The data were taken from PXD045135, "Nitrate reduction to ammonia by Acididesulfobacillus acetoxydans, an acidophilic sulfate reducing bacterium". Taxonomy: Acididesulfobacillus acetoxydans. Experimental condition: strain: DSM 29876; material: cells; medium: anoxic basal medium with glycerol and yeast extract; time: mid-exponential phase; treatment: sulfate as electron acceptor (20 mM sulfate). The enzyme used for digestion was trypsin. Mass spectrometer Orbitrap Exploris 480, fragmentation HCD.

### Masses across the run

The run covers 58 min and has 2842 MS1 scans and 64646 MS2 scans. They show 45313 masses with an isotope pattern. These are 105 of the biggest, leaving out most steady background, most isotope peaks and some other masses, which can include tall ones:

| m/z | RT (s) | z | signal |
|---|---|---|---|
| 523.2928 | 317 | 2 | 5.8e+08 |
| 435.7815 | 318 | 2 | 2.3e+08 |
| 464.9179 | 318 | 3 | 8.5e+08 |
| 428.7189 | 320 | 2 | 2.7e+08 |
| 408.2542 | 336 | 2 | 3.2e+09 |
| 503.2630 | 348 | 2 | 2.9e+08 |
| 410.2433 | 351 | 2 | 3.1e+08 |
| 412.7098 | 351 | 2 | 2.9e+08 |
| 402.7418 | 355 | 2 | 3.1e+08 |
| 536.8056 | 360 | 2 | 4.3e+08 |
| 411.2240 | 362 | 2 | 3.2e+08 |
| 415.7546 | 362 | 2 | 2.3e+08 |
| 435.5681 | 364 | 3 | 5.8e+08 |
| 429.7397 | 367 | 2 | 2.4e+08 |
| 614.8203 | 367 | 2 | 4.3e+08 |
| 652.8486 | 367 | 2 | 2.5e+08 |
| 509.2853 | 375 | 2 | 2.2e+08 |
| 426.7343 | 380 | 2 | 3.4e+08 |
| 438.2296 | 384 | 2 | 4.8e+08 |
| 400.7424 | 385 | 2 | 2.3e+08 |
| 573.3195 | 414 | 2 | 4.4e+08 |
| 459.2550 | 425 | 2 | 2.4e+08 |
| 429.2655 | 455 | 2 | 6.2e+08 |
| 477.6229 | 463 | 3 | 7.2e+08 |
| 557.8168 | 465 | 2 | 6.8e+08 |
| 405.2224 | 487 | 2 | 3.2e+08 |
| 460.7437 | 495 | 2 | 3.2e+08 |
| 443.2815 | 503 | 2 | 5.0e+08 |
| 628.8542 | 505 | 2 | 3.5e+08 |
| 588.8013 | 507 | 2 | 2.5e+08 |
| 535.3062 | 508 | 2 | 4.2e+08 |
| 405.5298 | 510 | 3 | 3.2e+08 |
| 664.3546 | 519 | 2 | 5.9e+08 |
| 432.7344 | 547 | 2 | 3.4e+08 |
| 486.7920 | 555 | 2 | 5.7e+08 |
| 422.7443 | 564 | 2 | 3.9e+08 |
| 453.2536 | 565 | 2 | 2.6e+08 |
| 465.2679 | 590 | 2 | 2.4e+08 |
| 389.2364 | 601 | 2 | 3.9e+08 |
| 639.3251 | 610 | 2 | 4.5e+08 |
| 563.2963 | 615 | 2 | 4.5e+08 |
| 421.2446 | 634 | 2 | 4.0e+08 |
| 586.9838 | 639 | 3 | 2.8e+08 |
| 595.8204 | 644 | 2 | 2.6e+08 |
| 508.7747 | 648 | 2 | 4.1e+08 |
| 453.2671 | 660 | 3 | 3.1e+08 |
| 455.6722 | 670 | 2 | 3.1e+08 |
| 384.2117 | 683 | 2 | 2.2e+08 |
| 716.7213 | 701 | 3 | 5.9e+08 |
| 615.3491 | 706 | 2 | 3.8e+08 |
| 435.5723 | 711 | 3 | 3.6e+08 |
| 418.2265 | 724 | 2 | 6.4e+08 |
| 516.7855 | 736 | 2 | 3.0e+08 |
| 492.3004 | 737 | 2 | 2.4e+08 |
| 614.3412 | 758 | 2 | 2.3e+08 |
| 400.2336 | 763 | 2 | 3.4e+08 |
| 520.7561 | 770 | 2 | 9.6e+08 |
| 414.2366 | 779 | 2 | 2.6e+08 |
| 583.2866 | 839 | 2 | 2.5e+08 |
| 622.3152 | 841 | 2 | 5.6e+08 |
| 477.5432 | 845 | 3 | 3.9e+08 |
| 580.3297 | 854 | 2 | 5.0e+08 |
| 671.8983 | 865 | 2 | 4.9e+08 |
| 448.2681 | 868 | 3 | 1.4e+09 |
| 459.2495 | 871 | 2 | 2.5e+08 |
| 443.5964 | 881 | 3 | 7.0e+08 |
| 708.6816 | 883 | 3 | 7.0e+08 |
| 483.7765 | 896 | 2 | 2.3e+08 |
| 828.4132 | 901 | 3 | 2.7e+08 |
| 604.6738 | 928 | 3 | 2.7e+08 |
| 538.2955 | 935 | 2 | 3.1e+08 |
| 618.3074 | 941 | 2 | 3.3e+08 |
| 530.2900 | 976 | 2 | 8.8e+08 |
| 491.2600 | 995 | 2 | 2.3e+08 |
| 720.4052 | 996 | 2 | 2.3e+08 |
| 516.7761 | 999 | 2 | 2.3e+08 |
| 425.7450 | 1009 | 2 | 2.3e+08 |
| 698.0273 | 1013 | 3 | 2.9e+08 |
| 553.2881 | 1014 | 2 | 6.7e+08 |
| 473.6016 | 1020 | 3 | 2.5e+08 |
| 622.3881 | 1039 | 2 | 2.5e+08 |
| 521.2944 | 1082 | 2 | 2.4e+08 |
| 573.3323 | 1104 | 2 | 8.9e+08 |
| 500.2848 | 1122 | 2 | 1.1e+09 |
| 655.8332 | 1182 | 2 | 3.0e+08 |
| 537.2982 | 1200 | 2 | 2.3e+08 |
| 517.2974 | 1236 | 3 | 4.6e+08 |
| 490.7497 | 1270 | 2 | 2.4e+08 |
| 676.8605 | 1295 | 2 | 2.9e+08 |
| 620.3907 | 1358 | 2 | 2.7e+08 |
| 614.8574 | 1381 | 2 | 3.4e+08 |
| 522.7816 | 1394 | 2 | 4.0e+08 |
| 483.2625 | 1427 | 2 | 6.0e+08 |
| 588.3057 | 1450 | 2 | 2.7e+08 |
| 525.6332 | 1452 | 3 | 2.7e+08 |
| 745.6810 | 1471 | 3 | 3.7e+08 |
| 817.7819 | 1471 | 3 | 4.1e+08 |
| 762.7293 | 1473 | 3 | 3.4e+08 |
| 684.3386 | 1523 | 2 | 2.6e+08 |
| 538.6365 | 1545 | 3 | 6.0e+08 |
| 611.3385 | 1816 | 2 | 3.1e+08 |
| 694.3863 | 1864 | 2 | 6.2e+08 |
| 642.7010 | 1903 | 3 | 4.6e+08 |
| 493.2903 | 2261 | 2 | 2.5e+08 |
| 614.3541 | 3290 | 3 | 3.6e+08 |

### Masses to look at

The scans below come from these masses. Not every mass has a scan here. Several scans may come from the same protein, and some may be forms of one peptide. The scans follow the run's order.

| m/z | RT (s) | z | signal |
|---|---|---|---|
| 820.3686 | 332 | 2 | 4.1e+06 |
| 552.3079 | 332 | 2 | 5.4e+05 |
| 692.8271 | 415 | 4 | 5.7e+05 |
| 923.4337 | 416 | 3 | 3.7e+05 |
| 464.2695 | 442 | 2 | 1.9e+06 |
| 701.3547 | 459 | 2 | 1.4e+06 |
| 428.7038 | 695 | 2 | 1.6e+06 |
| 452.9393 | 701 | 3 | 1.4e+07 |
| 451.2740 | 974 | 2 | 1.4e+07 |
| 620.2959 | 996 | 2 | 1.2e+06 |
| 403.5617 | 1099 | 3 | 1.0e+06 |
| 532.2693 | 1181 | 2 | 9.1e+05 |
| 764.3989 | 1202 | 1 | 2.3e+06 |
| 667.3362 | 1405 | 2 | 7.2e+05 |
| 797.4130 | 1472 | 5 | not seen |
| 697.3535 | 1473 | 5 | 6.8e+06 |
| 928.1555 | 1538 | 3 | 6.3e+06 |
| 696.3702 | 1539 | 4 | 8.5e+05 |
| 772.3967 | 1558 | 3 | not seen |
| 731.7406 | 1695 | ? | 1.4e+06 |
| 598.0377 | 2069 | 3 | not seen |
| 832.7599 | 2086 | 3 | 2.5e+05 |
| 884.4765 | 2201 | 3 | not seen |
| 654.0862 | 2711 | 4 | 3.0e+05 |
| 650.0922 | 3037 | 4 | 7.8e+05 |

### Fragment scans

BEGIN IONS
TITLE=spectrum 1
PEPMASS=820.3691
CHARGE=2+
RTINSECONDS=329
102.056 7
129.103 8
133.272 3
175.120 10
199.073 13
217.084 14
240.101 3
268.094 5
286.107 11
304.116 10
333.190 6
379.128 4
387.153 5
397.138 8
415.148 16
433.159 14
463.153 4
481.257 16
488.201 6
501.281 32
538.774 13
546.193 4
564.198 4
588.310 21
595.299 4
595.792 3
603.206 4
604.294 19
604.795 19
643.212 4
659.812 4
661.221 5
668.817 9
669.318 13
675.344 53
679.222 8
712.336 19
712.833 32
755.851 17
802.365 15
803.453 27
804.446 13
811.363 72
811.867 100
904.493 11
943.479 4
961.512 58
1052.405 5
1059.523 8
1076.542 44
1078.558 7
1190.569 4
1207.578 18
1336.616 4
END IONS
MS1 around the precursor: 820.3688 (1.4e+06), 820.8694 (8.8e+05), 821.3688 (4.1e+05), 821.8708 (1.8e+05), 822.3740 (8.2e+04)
Ions assigned: 175.120 = y1 +R, 333.190 = y3 +GT, 501.281 = y5 +PA, 588.310 = y6 +S, 675.344 = y7 +S, 803.453 = y8 +K, 904.493 = y9 +T, 961.512 = y10 +G, 481.257 = y10^2+, 1076.542 = y11 +D, 538.774 = y11^2+, 1207.578 = y12 +M, 604.294 = y12^2+, 1336.616 = y13 +E, 668.817 = y13^2+, 712.336 = y14^2+ +S, 755.851 = y15^2+ +S, 217.084 = b2 +ES, 304.116 = b3 +S, 433.159 = b4 +E, 564.198 = b5 +M, 679.222 = b6 +D, 1059.523 = y11-NH3, 1190.569 = y12-NH3, 659.812 = y13-H2O^2+, 199.073 = b2-H2O, 286.107 = b3-H2O, 415.148 = b4-H2O, 546.193 = b5-H2O, 661.221 = b6-H2O, 102.056 = a1, 811.363 = parent-H2O^2+, 811.867 = parent-NH3^2+, 463.153 = internal SEMD, 604.795 = y12^2+ M+1, 669.318 = y13^2+ M+1, 712.833 = y14^2+ M+1
Best match: ESSEMDGTKSSPAGTR [near certain, 99%]
Source protein: UPF0251 protein DEACI_1024 (DEACI_1024, A0A8S0WWQ1)

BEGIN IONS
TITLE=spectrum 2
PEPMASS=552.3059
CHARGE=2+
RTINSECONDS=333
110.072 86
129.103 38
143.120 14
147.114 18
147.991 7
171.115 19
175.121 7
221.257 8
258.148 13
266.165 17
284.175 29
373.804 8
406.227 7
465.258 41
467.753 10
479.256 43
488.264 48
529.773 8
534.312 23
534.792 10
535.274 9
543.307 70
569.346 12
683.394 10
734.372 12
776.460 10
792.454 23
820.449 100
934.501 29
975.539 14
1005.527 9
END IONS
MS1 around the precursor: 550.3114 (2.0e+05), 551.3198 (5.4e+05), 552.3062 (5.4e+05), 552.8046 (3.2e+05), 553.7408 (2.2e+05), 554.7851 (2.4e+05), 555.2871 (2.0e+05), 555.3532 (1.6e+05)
Ions assigned: 147.114 = y1 +K, 284.175 = y2 +H, 535.274 = y5 +GGH, 171.115 = b2 +GL, 569.346 = b5 +RIE, 683.394 = b7 +GG, 820.449 = b8 +H, 479.256 = b9^2+ +H, 129.103 = y1-H2O, 266.165 = y2-H2O, 143.120 = a2, 792.454 = a8, 543.307 = parent-H2O^2+, 110.072 = H immonium
Best match: GLRIEGGHHK [very likely, 90%]
Source protein: UPF0251 protein DEACI_1024 (DEACI_1024, A0A8S0WWQ1)

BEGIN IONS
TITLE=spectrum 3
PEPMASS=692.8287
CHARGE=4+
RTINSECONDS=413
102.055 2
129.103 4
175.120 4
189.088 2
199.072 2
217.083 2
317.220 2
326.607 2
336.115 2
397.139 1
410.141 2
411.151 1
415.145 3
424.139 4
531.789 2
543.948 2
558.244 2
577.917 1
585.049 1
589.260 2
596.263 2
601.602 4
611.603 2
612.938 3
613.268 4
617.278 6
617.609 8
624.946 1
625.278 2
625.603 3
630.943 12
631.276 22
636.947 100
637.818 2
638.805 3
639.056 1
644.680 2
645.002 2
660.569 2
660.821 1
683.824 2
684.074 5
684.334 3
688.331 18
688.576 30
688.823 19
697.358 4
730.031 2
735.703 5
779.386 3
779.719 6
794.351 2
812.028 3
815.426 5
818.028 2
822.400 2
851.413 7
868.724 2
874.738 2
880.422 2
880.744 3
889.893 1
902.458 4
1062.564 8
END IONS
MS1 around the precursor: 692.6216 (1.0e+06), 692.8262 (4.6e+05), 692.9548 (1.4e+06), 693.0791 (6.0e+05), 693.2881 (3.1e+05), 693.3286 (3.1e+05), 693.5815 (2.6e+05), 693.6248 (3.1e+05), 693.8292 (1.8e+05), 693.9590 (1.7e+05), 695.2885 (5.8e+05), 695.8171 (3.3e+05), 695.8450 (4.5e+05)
Ions assigned: 317.220 = y3 +LGK, 815.426 = y16^2+, 543.948 = y16^3+, 902.458 = y18^2+ +SS, 644.680 = y19^3+ +K, 697.358 = y21^3+ +GT, 735.703 = y22^3+ +D, 779.386 = y23^3+ +M, 822.400 = y24^3+ +E, 851.413 = y25^3+ +S, 638.805 = y25^4+, 880.422 = y26^3+ +S, 660.569 = y26^4+, 217.083 = b2 +ES, 818.028 = b24^3+, 874.738 = b26^3+ +LG, 129.103 = y1-H2O, 199.072 = b2-H2O, 415.145 = b4-H2O, 102.055 = a1, 189.088 = a2, 688.331 = parent-H2O^4+, 688.576 = parent-NH3^4+, 639.056 = y25^4+ M+1, 660.821 = y26^4+ M+1, 688.823 = parent-NH3^4+ M+1, 779.719 = y23^3+ M+1
Best match: ESSEMDGTKSSPAGTRETAGSRNDLGK [very likely, 90%]
Source protein: UPF0251 protein DEACI_1024 (DEACI_1024, A0A8S0WWQ1)

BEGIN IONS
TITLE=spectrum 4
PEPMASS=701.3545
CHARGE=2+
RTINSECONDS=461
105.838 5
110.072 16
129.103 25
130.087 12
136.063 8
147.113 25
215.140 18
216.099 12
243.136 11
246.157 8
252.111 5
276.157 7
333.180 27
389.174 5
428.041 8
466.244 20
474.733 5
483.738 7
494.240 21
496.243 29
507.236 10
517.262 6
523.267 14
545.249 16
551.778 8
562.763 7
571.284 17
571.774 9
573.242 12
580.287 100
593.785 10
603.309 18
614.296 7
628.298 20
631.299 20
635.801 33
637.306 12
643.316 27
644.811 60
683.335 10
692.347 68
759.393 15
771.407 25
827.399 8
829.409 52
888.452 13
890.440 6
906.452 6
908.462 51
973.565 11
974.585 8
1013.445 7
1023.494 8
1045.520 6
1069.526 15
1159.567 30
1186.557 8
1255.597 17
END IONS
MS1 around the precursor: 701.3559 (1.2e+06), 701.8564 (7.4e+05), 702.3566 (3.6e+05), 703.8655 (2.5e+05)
Ions assigned: 147.113 = y1 +K, 276.157 = y2 +E, 333.180 = y3 +G, 496.243 = y4 +Y, 643.316 = y5 +F, 771.407 = y6 +K, 908.462 = y7 +H, 1045.520 = y8 +H, 523.267 = y8^2+, 551.778 = y9^2+ +G, 1159.567 = y10 +G, 580.287 = y10^2+, 644.811 = y11^2+ +E, 243.136 = b2 +IE, 494.240 = b5 +GGH, 631.299 = b6 +H, 759.393 = b7 +K, 906.452 = b8 +F, 1069.526 = b9 +Y, 1255.597 = b11 +GE, 628.298 = b11^2+, 129.103 = y1-H2O, 130.087 = y1-NH3, 571.284 = y10-H2O^2+, 571.774 = y10-NH3^2+, 635.801 = y11-H2O^2+, 888.452 = b8-H2O, 215.140 = a2, 466.244 = a5, 692.347 = parent-H2O^2+, 252.111 = internal GGH, 110.072 = H immonium
Best match: IEGGHHKFYGEK [near certain, 99%]
Source protein: UPF0251 protein DEACI_1024 (DEACI_1024, A0A8S0WWQ1)
Further peaks fit a co-eluting peptide: SQYGHPEEVEAR, 2+, precursor 701.32. Ions: 216.099 = b2, 246.157 = y2, 573.242 = b5, 603.309 = y5, 829.409 = y7, 1023.494 = y9, 1186.557 = y10

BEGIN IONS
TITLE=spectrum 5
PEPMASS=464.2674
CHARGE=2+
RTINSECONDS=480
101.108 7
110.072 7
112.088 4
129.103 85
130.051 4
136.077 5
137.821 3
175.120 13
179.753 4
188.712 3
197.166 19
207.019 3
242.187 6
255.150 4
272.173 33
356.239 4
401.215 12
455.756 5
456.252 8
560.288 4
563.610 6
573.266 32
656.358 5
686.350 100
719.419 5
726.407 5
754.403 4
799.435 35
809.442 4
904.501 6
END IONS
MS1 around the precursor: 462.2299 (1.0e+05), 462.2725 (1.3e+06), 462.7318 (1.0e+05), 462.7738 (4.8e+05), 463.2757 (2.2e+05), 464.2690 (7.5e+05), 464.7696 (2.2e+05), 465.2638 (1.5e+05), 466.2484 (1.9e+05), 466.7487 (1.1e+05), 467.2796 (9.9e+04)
Ions assigned: 175.120 = y1 +R, 272.173 = y2 +P, 401.215 = y3 +E, 573.266 = y5 +GD, 686.350 = y6 +L, 799.435 = y7 +I, 242.187 = b2 +KI, 255.150 = y2-NH3, 101.108 = a1, 455.756 = parent-NH3^2+, 112.088 = R-NH3 immonium
Best match: KILGDEPR [near certain, 99%]
Source protein: L-serine deaminase (DEACI_0847, A0A8S0WQN3)

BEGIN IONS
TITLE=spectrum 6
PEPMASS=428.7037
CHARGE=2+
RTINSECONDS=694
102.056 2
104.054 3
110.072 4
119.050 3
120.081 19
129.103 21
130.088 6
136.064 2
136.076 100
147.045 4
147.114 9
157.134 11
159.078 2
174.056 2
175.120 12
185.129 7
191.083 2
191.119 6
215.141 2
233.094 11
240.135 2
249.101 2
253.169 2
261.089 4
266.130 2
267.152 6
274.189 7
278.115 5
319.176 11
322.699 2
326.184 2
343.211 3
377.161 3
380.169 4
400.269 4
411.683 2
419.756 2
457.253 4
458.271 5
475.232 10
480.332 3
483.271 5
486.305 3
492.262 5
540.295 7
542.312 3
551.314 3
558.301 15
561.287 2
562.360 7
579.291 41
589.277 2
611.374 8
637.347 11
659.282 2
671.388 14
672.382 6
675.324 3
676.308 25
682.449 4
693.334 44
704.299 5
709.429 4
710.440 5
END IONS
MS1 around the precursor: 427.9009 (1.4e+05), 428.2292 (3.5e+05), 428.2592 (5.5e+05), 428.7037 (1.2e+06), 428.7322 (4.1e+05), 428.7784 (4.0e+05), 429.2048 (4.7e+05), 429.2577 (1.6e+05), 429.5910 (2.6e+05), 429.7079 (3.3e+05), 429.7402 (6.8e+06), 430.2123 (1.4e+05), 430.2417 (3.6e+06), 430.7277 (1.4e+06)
Ions assigned: 175.120 = y1 +R, 579.291 = y5, 693.334 = y6 +N, 278.115 = b2 +YN, 561.287 = y5-H2O, 675.324 = y6-H2O, 676.308 = y6-NH3, 261.089 = b2-NH3, 102.056 = E immonium, 120.081 = F immonium, 136.076 = Y immonium
Best match: YNEAFGR [toss-up, 60%]; or other [toss-up, 40%]
Source protein: DegT/DnrJ/EryC1/StrS aminotransferase family (DEACI_0248, A0A8S0WDW4), if the peptide is right

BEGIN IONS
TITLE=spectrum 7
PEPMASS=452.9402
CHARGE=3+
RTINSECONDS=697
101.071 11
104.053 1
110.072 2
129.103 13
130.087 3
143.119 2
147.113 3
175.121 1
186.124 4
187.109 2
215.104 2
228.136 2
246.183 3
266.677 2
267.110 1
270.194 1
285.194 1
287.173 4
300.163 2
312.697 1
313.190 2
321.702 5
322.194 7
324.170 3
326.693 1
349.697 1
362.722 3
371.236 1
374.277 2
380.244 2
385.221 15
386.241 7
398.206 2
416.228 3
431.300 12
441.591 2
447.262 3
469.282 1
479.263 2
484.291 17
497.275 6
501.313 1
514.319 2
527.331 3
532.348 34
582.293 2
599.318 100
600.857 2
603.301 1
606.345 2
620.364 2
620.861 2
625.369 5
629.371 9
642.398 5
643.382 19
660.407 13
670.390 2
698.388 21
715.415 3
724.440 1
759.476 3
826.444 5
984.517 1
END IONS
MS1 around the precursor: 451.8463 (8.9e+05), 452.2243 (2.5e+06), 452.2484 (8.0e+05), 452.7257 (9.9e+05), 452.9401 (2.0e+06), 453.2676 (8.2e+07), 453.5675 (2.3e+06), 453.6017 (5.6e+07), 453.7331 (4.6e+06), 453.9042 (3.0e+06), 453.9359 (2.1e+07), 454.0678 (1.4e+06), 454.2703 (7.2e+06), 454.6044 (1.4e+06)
Ions assigned: 175.121 = y1 +R, 600.857 = y10^2+, 629.371 = y11^2+ +G, 371.236 = b4, 527.331 = b5 +R, 620.364 = y11-H2O^2+, 620.861 = y11-NH3^2+, 129.103 = a2, 447.262 = parent-NH3^3+
Best match: VGTIRIEGVKER [very likely, 90%]
Source protein: Bacterial regulatory s, gntR protein (DEACI_1973, A0A8S0Y3P3)
Further peaks fit a co-eluting peptide: RIDVDVQTGKVK, 3+, precursor 453.27. Ions: 147.113 = y1, 246.183 = y2, 270.194 = b2, 374.277 = y3, 385.221 = b3, 431.300 = y4, 484.291 = b4, 532.348 = y5, 599.318 = b5, 660.407 = y6, 698.388 = b6, 759.476 = y7, 826.444 = b7, 984.517 = b9

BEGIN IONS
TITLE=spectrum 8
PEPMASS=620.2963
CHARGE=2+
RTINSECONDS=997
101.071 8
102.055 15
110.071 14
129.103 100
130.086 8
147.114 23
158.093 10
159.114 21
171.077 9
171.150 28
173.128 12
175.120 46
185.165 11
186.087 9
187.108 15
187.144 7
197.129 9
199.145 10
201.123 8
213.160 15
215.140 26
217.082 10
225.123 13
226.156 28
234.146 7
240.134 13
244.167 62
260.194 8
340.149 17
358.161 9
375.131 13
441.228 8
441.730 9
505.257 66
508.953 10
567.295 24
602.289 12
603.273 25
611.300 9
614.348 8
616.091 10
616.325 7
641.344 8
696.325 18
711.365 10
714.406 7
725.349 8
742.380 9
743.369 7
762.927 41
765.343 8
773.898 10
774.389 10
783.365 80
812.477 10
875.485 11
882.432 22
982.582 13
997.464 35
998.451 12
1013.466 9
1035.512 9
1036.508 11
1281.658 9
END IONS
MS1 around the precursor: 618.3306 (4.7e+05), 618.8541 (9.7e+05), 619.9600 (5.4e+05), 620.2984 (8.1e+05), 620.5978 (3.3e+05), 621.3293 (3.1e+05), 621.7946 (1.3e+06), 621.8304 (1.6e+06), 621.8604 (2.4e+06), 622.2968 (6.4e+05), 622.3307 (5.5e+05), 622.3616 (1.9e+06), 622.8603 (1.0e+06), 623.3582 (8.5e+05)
Ions assigned: 175.120 = y1 +R, 567.295 = y5, 696.325 = y6 +E, 783.365 = y7 +S, 882.432 = y8 +V, 997.464 = y9 +D, 358.161 = b3 +ELD, 158.093 = y1-NH3, 765.343 = y7-H2O, 225.123 = b2-H2O, 340.149 = b3-H2O, 102.055 = a1, 215.140 = a2, 611.300 = parent-H2O^2+
Best match: ELDVSEGTAYR [very likely, 90%]
Source protein: Bacterial regulatory s, gntR protein (DEACI_1973, A0A8S0Y3P3)

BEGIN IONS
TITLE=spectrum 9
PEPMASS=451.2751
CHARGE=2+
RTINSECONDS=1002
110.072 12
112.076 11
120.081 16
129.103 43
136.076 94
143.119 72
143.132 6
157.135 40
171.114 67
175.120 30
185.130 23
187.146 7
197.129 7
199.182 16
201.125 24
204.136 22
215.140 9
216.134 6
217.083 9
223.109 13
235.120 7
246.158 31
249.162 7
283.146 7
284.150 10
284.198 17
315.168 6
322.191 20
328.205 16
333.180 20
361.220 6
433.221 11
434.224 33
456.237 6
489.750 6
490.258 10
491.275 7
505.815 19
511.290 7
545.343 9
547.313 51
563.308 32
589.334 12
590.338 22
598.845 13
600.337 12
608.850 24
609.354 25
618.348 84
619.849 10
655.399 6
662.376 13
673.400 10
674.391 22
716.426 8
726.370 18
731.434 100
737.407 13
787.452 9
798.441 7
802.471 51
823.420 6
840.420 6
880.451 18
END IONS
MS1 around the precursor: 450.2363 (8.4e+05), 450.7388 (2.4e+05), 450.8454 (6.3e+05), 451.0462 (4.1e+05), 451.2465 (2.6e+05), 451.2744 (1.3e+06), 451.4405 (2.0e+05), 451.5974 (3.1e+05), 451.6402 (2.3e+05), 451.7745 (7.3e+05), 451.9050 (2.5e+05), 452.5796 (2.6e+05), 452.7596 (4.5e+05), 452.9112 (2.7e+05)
Ions assigned: 204.136 = y2 +GK, 333.180 = y3 +E, 434.224 = y4 +T, 547.313 = y5 +L, 618.348 = y6 +A, 731.434 = y7 +L, 802.471 = y8 +A, 171.114 = b2 +VA, 284.198 = b3 +L, 129.103 = y1-H2O, 315.168 = y3-H2O, 600.337 = y6-H2O, 143.119 = a2, 157.135 = internal AL-CO, 185.130 = internal AL, 187.146 = internal LT-CO, 197.129 = internal LT-H2O, 215.140 = internal LT
Best match: VALALTEGK [near certain, 99%]
Source protein: UPF0251 protein DEACI_1024 (DEACI_1024, A0A8S0WWQ1)

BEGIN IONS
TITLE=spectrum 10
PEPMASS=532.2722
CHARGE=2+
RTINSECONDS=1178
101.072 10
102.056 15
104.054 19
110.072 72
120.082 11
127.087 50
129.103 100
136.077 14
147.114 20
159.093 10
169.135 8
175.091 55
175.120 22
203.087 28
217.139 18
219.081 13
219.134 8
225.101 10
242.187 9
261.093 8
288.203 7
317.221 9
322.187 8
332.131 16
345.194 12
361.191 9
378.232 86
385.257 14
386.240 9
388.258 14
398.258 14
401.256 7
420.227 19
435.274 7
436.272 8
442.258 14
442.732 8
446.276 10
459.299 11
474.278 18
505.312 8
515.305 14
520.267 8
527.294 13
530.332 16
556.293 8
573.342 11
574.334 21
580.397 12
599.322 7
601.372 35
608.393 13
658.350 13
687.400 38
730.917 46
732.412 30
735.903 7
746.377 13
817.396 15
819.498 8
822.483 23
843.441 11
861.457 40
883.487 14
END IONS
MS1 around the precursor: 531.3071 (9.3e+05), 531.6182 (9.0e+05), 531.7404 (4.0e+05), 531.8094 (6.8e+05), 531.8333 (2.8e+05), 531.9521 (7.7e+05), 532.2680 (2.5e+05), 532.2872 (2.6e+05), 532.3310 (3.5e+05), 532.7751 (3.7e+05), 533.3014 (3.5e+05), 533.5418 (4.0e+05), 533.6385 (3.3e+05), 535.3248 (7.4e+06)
Ions assigned: 147.114 = y1 +K, 317.221 = y3 +GL, 388.258 = y4 +A, 459.299 = y5 +A, 530.332 = y6 +A, 601.372 = y7 +A, 732.412 = y8 +M, 861.457 = y9 +E, 203.087 = b2 +AM, 332.131 = b3 +E, 129.103 = y1-H2O, 242.187 = y2-H2O, 843.441 = y9-H2O, 175.091 = a2, 102.056 = E immonium, 104.054 = M immonium
Best match: AMEMAAAAGLK [near certain, 99%]
Source protein: L-serine deaminase (DEACI_0847, A0A8S0WQN3)

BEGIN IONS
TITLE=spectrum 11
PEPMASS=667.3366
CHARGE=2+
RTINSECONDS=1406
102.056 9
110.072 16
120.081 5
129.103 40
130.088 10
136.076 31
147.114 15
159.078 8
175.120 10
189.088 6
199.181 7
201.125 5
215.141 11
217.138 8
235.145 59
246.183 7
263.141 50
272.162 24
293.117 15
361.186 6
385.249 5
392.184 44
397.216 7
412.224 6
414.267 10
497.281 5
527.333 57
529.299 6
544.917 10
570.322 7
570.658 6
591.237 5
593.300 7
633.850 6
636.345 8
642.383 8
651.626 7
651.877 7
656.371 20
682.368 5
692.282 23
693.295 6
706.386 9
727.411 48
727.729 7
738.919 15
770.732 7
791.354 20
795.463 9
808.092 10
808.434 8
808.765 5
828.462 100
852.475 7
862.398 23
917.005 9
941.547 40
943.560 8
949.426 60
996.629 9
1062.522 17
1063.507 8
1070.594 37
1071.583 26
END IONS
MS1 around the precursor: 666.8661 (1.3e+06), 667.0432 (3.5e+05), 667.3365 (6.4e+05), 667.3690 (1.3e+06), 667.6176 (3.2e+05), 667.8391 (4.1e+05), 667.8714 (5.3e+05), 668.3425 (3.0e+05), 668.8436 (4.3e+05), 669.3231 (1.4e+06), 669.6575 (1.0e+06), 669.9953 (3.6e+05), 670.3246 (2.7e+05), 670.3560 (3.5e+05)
Ions assigned: 175.120 = y1 +R, 361.186 = y3 +EG, 591.237 = y5 +DD, 692.282 = y6 +T, 791.354 = y7 +V, 862.398 = y8 +A, 949.426 = y9 +S, 1062.522 = y10 +L, 159.078 = b2 +SA, 272.162 = b3 +L, 385.249 = b4 +L, 642.383 = b7 +SAV, 102.056 = E immonium
Best match: SALLSAVTDDEGR [near certain, 99%]
Source protein: Uncharacterized protein (DEACI_0346, A0A8S0X0A2)
Further peaks fit a co-eluting peptide: VYEITAEPALAR, 2+, precursor 666.87. Ions: 263.141 = b2, 392.184 = b3, 527.333 = y5, 727.411 = y7, 828.462 = y8, 941.547 = y9, 1070.594 = y10

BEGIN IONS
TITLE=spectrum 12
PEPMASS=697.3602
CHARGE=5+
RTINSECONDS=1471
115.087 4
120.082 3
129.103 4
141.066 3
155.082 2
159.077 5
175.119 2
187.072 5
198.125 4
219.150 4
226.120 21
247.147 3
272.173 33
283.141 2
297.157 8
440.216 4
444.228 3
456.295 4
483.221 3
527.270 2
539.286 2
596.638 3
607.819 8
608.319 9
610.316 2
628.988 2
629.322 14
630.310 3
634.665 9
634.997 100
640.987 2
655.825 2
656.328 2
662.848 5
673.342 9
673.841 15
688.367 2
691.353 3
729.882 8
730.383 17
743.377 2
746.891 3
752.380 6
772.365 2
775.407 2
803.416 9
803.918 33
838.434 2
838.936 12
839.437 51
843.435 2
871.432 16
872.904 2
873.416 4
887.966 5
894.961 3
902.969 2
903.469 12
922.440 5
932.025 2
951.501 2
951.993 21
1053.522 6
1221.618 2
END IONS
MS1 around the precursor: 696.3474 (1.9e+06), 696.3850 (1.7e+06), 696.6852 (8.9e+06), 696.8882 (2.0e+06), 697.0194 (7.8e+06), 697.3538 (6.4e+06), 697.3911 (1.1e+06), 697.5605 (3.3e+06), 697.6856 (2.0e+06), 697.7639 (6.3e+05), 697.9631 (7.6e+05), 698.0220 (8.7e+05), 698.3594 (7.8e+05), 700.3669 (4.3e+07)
Ions assigned: 175.119 = y1 +R, 272.173 = y2 +P, 662.848 = y12^2+, 746.891 = y14^2+ +PA, 775.407 = y15^2+ +G, 839.437 = y17^2+ +GA, 887.966 = y18^2+ +P, 772.365 = b8, 871.432 = b9 +V, 655.825 = b13^2+, 903.469 = b18^2+, 843.435 = a9, 226.120 = internal PGA, 283.141 = internal PGAG, 297.157 = internal APQ, 440.216 = internal PVNE, 539.286 = internal PVNEV, 656.328 = b13^2+ M+1
Best match: GATEADRAVPVNEVALDPGAGPAPQADLDAKVDPR [very likely, 90%]
Source protein: UPF0251 protein DEACI_1024 (DEACI_1024, A0A8S0WWQ1)

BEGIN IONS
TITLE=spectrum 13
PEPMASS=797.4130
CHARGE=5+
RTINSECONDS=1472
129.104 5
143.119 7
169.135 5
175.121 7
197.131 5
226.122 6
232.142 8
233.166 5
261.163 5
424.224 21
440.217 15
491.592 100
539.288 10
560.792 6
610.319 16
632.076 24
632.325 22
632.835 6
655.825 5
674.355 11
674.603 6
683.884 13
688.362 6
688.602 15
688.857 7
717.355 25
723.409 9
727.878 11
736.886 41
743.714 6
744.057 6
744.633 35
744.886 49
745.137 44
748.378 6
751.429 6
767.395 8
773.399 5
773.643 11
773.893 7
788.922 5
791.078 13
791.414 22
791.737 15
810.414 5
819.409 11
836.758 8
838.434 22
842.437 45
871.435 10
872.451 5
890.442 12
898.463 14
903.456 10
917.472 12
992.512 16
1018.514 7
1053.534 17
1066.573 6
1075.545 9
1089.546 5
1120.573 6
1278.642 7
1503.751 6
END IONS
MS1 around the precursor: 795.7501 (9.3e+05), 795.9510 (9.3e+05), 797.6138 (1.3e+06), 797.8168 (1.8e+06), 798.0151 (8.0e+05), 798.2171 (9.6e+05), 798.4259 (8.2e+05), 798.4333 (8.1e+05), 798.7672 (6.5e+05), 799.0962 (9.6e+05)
Ions assigned: 175.121 = y1 +R, 232.142 = y2 +G, 424.224 = y8^2+, 688.362 = y13^2+, 736.886 = y14^2+ +P, 491.592 = y14^3+, 743.714 = y21^3+, 767.395 = y22^3+ +A, 842.437 = y24^3+ +PQ, 898.463 = y26^3+ +PA, 917.472 = y27^3+ +G, 992.512 = y30^3+ +PGA, 610.319 = b6, 727.878 = y14-H2O^2+, 143.119 = a2, 226.122 = internal PGA, 440.217 = internal PVNE, 539.288 = internal PVNEV, 688.857 = y13^2+ M+1
Best match: AVPVNEVALDPGAGPAPQADLDAKVDPRTVGDSGVRTDGR [very likely, 90%]
Source protein: UPF0251 protein DEACI_1024 (DEACI_1024, A0A8S0WWQ1)

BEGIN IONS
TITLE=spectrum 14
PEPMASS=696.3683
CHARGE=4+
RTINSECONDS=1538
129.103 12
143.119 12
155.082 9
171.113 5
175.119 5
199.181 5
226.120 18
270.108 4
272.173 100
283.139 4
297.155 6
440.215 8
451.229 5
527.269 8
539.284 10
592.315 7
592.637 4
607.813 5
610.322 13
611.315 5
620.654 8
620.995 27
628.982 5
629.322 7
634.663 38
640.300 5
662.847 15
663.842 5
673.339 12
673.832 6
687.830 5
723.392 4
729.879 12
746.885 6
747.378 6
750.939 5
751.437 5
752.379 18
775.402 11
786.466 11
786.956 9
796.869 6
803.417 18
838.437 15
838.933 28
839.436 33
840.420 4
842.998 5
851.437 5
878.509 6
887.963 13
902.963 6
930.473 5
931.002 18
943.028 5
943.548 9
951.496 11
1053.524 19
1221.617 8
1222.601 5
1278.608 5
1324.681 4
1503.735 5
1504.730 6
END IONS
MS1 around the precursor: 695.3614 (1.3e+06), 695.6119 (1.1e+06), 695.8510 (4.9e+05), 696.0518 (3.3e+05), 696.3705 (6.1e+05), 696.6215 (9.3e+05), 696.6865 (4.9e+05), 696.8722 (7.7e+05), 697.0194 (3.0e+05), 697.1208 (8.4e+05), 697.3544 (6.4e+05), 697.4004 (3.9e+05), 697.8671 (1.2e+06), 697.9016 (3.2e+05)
Against scan 12, the neutral mass is about 700.32 Da lighter. Shared peaks include that scan's y1, y2, y12^2+, y14^2+, y15^2+, y17^2+ and y18^2+. Moved by the same mass: scan 12's b9 to 171.113 (b2 here).
Ions assigned: 175.119 = y1 +R, 272.173 = y2 +P, 1324.681 = y12, 662.847 = y12^2+, 746.885 = y14^2+ +PA, 775.402 = y15^2+ +G, 839.436 = y17^2+ +GA, 887.963 = y18^2+ +P, 592.315 = y18^3+, 171.113 = b2 +AV, 610.322 = b6, 143.119 = a2, 226.120 = internal PGA, 270.108 = internal DPG, 283.139 = internal PGAG, 297.155 = internal APQ, 440.215 = internal PVNE, 451.229 = internal PGAGPA, 539.284 = internal PVNEV
Best match: AVPVNEVALDPGAGPAPQADLDAKVDPR [very likely, 90%]
Source protein: UPF0251 protein DEACI_1024 (DEACI_1024, A0A8S0WWQ1)

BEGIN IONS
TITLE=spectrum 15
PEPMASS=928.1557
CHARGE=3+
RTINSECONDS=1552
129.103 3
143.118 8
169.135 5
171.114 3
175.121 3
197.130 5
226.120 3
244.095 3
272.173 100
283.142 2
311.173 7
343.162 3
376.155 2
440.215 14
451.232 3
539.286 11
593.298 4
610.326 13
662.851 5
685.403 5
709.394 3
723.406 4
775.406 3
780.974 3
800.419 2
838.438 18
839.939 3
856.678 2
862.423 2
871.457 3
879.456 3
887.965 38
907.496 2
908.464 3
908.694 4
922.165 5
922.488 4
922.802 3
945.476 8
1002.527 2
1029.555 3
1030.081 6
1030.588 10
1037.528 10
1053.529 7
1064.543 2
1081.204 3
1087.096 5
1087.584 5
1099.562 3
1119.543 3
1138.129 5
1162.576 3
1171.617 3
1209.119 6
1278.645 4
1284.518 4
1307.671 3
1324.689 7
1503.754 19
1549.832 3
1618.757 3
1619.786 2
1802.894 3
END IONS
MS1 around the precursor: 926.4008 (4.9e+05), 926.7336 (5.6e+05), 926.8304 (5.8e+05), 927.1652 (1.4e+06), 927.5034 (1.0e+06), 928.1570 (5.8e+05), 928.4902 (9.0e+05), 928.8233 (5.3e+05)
Same neutral mass as scan 14, in a different charge state and at about the same time. The peaks in common include scan 14's b2, b6, y1, y2, y12, y12^2+, y15^2+ and y18^2+.
Ions assigned: 175.121 = y1 +R, 272.173 = y2 +P, 685.403 = y6, 1324.689 = y12, 662.851 = y12^2+, 775.406 = y15^2+ +GPA, 887.965 = y18^2+ +PGA, 945.476 = y19^2+ +D, 1037.528 = y21^2+ +AL, 871.457 = y26^3+, 171.114 = b2 +AV, 610.326 = b6, 709.394 = b7 +V, 1307.671 = y12-NH3, 879.456 = y18-NH3^2+, 593.298 = b6-NH3, 1087.584 = b11-H2O, 143.118 = a2, 922.165 = parent-H2O^3+, 922.488 = parent-NH3^3+, 169.135 = internal VP-CO, 197.130 = internal VP, 226.120 = internal PQ, 244.095 = internal NE, 283.142 = internal PGAG, 311.173 = internal PVN, 343.162 = internal VNE, 440.215 = internal PVNE, 451.232 = internal PGAGPA, 539.286 = internal PVNEV
Best match: AVPVNEVALDPGAGPAPQADLDAKVDPR [very likely, 90%]
Source protein: UPF0251 protein DEACI_1024 (DEACI_1024, A0A8S0WWQ1)

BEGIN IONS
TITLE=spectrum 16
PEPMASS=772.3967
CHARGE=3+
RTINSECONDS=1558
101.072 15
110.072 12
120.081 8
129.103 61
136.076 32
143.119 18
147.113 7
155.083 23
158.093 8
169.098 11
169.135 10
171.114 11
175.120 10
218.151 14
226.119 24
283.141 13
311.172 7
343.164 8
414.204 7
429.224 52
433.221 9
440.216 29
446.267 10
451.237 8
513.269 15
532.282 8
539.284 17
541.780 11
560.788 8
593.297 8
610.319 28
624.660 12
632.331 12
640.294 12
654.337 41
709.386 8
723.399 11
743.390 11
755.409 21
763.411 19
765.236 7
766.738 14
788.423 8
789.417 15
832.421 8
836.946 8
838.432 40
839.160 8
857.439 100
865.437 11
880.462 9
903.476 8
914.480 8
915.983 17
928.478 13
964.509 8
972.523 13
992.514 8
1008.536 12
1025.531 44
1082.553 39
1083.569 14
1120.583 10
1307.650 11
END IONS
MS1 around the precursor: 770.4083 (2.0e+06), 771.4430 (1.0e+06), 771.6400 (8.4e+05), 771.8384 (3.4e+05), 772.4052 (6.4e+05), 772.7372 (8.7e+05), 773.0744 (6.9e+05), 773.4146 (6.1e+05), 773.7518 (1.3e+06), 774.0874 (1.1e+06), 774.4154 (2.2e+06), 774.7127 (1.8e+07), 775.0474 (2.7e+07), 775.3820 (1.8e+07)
Against scan 14, the neutral mass is about 467.28 Da lighter. Recurring here: scan 14's b2 and b6. Shifted by that mass, divided by the ion's charge: scan 14's y18^2+ to 654.337 (y14^2+ here).
Ions assigned: 147.113 = y1 +K, 218.151 = y2 +A, 446.267 = y4 +LD, 632.331 = y6 +AD, 857.439 = y8 +PQ, 429.224 = y8^2+, 928.478 = y9 +A, 1025.531 = y10 +P, 513.269 = y10^2+, 1082.553 = y11 +G, 541.780 = y11^2+, 654.337 = y14^2+ +PGA, 171.114 = b2 +AV, 610.319 = b6, 709.386 = b7 +V, 1008.536 = b10 +ALD, 129.103 = y1-H2O, 593.297 = b6-NH3, 143.119 = a2, 155.083 = internal PG, 169.098 = internal PA, 226.119 = internal PQ, 283.141 = internal PGAG, 311.172 = internal PVN, 343.164 = internal VNE, 440.216 = internal PVNE, 539.284 = internal PVNEV, 640.294 = internal PQADLD, 101.072 = Q immonium
Best match: AVPVNEVALDPGAGPAPQADLDAK [very likely, 90%]
Source protein: UPF0251 protein DEACI_1024 (DEACI_1024, A0A8S0WWQ1)

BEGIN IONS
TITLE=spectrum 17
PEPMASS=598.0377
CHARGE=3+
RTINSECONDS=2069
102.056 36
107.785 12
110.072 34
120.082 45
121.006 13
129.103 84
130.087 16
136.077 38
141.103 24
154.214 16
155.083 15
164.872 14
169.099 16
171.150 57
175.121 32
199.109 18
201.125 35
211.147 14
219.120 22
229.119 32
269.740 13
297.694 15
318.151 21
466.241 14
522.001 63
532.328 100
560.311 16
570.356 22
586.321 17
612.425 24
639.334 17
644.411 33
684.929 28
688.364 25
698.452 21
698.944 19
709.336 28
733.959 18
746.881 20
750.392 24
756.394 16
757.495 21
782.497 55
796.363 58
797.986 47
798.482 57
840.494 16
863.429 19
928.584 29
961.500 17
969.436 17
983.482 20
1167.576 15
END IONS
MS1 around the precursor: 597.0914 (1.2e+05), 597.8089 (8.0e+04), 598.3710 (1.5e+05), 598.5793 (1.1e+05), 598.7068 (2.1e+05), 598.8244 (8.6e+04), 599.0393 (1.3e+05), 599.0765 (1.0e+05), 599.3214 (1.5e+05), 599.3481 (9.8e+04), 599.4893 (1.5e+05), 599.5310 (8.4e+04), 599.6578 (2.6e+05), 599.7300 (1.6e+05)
Ions assigned: 175.121 = y1 +R, 612.425 = y5, 928.584 = y8 +GKM, 698.452 = y13^2+, 782.497 = y15^2+ +PA, 522.001 = y15^3+, 229.119 = b2 +ID, 201.125 = a2
Best match: IDPAVAALLGKMPVLKR [very likely, 90%]
Source protein: L-serine deaminase (DEACI_0847, A0A8S0WQN3)

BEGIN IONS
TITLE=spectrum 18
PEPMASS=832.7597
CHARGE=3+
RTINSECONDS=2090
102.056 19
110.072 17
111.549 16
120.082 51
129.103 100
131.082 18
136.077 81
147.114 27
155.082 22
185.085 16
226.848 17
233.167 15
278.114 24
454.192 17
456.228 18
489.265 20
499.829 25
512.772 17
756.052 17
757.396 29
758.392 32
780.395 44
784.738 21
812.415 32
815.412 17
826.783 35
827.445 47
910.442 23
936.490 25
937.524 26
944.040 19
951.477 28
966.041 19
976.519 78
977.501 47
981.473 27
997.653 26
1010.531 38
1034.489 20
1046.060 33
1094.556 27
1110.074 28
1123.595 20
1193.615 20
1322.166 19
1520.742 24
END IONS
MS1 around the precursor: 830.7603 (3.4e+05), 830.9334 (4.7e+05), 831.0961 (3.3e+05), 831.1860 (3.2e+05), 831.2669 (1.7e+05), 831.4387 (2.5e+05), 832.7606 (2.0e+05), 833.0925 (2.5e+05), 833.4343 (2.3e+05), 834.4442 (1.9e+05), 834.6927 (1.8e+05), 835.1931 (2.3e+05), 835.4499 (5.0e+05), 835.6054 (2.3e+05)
Ions assigned: 780.395 = y6, 976.519 = y8 +PV, 936.490 = y16^2+, 1110.074 = y19^2+ +EAF, 278.114 = b2 +YN, 951.477 = b8, 1520.742 = b13, 102.056 = E immonium, 120.082 = F immonium, 136.077 = Y immonium
Best match: YNEAFGRLPELETPVELEYAR [very likely, 90%]
Source protein: DegT/DnrJ/EryC1/StrS aminotransferase family (DEACI_0248, A0A8S0WDW4)

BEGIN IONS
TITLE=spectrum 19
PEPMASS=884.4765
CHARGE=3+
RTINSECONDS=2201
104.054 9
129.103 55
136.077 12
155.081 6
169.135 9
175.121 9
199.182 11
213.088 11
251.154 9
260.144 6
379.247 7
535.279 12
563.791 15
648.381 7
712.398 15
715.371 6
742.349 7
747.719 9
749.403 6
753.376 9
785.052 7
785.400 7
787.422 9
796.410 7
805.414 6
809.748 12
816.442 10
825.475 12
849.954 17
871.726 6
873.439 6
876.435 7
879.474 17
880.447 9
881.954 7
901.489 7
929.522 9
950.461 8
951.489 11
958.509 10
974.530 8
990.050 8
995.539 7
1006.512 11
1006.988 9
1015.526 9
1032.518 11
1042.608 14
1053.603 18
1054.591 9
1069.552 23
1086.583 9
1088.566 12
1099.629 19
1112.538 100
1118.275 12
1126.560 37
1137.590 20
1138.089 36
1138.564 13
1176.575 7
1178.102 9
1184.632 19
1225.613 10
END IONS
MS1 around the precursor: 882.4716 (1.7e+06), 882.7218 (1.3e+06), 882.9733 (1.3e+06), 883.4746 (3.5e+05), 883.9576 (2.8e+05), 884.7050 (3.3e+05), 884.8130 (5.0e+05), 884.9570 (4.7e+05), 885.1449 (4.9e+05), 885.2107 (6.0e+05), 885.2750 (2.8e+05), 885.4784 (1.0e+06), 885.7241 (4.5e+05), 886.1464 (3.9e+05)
Ions assigned: 175.121 = y1 +R, 1069.552 = y11, 535.279 = y11^2+, 1126.560 = y12 +G, 563.791 = y12^2+, 1225.613 = y13 +V, 805.414 = y17^2+, 816.442 = b7, 929.522 = b8 +I, 1042.608 = b9 +L, 1099.629 = b10 +G, 648.381 = b12^2+ +PV, 796.410 = y17-H2O^2+, 104.054 = M immonium
Best match: ARINVFDILGPVMVGPSSSHTAGAVR [very likely, 90%]
Source protein: L-serine deaminase (DEACI_0847, A0A8S0WQN3)

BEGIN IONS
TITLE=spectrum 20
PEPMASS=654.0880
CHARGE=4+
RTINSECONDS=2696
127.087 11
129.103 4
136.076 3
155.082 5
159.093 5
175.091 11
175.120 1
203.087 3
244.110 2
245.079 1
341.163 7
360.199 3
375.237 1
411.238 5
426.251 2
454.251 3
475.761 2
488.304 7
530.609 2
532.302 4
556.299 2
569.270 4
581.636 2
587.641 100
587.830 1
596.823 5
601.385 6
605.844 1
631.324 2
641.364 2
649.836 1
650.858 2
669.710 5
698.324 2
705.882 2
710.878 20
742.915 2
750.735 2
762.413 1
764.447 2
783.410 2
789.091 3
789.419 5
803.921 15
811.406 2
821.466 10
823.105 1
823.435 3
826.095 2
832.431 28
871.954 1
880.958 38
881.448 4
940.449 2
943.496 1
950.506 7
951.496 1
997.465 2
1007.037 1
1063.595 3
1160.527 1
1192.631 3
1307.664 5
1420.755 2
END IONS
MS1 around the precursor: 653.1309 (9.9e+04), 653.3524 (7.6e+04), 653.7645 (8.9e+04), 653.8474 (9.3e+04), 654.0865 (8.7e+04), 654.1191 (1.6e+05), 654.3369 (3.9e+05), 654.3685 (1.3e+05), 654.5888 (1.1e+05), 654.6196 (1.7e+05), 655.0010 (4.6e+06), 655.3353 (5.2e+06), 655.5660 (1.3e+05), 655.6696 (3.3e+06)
Ions assigned: 175.120 = y1 +R, 783.410 = y6, 556.299 = y9^2+ +QTV, 605.844 = y10^2+ +V, 641.364 = y11^2+ +A, 705.882 = y12^2+ +E, 762.413 = y13^2+ +I, 669.710 = y17^3+, 750.735 = y19^3+ +QD, 789.091 = y20^3+ +D, 1192.631 = y10-H2O, 596.823 = y10-H2O^2+, 649.836 = parent-NH3^4+, 789.419 = y20^3+ M+1
Best match: M(ox)TDQDIRDVIEAVQTVVEHSRR [very likely, 90%]
Source protein: DegT/DnrJ/EryC1/StrS aminotransferase family (DEACI_0248, A0A8S0WDW4)
Further peaks fit a co-eluting peptide: AMPGWLDELEGYIKQGR, 3+, precursor 655.00. Ions: 203.087 = b2, 360.199 = y3, 601.385 = y5, 764.447 = y6, 821.466 = y7, 950.506 = y8, 1063.595 = y9, 1307.664 = y11, 1420.755 = y12

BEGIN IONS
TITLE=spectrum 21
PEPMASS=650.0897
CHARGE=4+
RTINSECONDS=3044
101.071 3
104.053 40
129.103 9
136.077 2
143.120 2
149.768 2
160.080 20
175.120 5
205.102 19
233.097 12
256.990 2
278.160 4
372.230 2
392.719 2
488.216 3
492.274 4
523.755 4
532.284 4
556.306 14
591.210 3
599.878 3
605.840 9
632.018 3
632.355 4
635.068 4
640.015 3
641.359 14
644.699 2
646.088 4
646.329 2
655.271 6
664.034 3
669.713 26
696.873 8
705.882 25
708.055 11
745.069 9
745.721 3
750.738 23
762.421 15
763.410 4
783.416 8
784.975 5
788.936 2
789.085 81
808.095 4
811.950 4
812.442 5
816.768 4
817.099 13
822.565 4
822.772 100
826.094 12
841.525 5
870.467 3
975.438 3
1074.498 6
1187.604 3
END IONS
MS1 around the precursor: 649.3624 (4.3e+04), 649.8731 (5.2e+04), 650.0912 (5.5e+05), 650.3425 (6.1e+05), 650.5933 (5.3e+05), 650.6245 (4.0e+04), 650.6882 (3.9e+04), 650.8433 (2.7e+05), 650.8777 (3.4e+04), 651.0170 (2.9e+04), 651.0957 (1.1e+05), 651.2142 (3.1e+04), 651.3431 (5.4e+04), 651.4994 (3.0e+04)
Relative to scan 20, the neutral mass is about 15.99 Da lighter. Recurring here: that scan's y9^2+, y10^2+, y11^2+, y12^2+, y13^2+, y17^3+, y19^3+ and y20^3+.
Ions assigned: 175.120 = y1 +R, 278.160 = y4^2+ +HSR, 783.416 = y6 +VE, 492.274 = y8^2+ +TV, 556.306 = y9^2+ +Q, 605.840 = y10^2+ +V, 641.359 = y11^2+ +A, 705.882 = y12^2+ +E, 762.421 = y13^2+ +I, 811.950 = y14^2+ +V, 632.018 = y16^3+ +RD, 669.713 = y17^3+ +I, 708.055 = y18^3+ +D, 750.738 = y19^3+ +Q, 789.085 = y20^3+ +D, 822.772 = y21^3+ +T, 233.097 = b2 +MT, 591.210 = b5 +DQD, 975.438 = b8 +IRD, 488.216 = b8^2+, 1074.498 = b9 +V, 632.355 = y11-H2O^2+, 696.873 = y12-H2O^2+, 205.102 = a2, 101.071 = Q immonium, 104.053 = M immonium
Best match: MTDQDIRDVIEAVQTVVEHSRR [near certain, 99%]
Source protein: DegT/DnrJ/EryC1/StrS aminotransferase family (DEACI_0248, A0A8S0WDW4)

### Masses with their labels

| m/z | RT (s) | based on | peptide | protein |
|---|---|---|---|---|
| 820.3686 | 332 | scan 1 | ESSEMDGTKSSPAGTR | UPF0251 protein DEACI_1024 (A0A8S0WWQ1) |
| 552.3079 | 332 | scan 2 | GLRIEGGHHK | UPF0251 protein DEACI_1024 (A0A8S0WWQ1) |
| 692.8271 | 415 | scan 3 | ESSEMDGTKSSPAGTRETAGSRNDLGK | UPF0251 protein DEACI_1024 (A0A8S0WWQ1) |
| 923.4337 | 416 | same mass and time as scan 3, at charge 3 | ESSEMDGTKSSPAGTRETAGSRNDLGK | UPF0251 protein DEACI_1024 (A0A8S0WWQ1) |
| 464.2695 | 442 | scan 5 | KILGDEPR | L-serine deaminase (A0A8S0WQN3) |
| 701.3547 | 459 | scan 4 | IEGGHHKFYGEK | UPF0251 protein DEACI_1024 (A0A8S0WWQ1) |
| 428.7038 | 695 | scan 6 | YNEAFGR (uncertain) | DegT/DnrJ/EryC1/StrS aminotransferase family (A0A8S0WDW4), if the peptide is right |
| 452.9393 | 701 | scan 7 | VGTIRIEGVKER | Bacterial regulatory s, gntR protein (A0A8S0Y3P3) |
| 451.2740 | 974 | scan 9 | VALALTEGK | UPF0251 protein DEACI_1024 (A0A8S0WWQ1) |
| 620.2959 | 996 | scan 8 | ELDVSEGTAYR | Bacterial regulatory s, gntR protein (A0A8S0Y3P3) |
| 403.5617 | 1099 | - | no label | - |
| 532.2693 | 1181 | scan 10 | AMEMAAAAGLK | L-serine deaminase (A0A8S0WQN3) |
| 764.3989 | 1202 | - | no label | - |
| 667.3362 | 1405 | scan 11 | SALLSAVTDDEGR | Uncharacterized protein (A0A8S0X0A2) |
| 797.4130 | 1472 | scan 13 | AVPVNEVALDPGAGPAPQADLDAKVDPRTVGDSGVRTDGR | UPF0251 protein DEACI_1024 (A0A8S0WWQ1) |
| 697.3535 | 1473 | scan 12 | GATEADRAVPVNEVALDPGAGPAPQADLDAKVDPR | UPF0251 protein DEACI_1024 (A0A8S0WWQ1) |
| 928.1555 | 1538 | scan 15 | AVPVNEVALDPGAGPAPQADLDAKVDPR | UPF0251 protein DEACI_1024 (A0A8S0WWQ1) |
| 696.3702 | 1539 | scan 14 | AVPVNEVALDPGAGPAPQADLDAKVDPR | UPF0251 protein DEACI_1024 (A0A8S0WWQ1) |
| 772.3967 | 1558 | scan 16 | AVPVNEVALDPGAGPAPQADLDAK | UPF0251 protein DEACI_1024 (A0A8S0WWQ1) |
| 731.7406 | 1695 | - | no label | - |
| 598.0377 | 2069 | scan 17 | IDPAVAALLGKMPVLKR | L-serine deaminase (A0A8S0WQN3) |
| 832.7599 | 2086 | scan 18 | YNEAFGRLPELETPVELEYAR | DegT/DnrJ/EryC1/StrS aminotransferase family (A0A8S0WDW4) |
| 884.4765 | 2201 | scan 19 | ARINVFDILGPVMVGPSSSHTAGAVR | L-serine deaminase (A0A8S0WQN3) |
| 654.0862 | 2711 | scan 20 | M(ox)TDQDIRDVIEAVQTVVEHSRR | DegT/DnrJ/EryC1/StrS aminotransferase family (A0A8S0WDW4) |
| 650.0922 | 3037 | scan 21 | MTDQDIRDVIEAVQTVVEHSRR | DegT/DnrJ/EryC1/StrS aminotransferase family (A0A8S0WDW4) |

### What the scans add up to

- Scans 1, 2, 3, 4, 9, 12, 13, 14, 15 and 16: 9 peptides of UPF0251 protein DEACI_1024 (DEACI_1024, A0A8S0WWQ1). These scans cover residues 77-100, 120-166 and 177-203 of its 204 residues.
- Scans 5, 10, 17 and 19: 4 peptides of L-serine deaminase (DEACI_0847, A0A8S0WQN3). These scans cover residues 2-27, 34-41, 81-91 and 199-215 of its 223 residues.
- Scans 7 and 8: 2 peptides of Bacterial regulatory s, gntR protein (DEACI_1973, A0A8S0Y3P3). These scans cover residues 30-40 and 57-68 of its 438 residues.
- Scans 18, 20 and 21: 2 peptides of DegT/DnrJ/EryC1/StrS aminotransferase family (DEACI_0248, A0A8S0WDW4). These scans cover residues 270-290 and 366-387 of its 387 residues. Scan 6 may belong here too.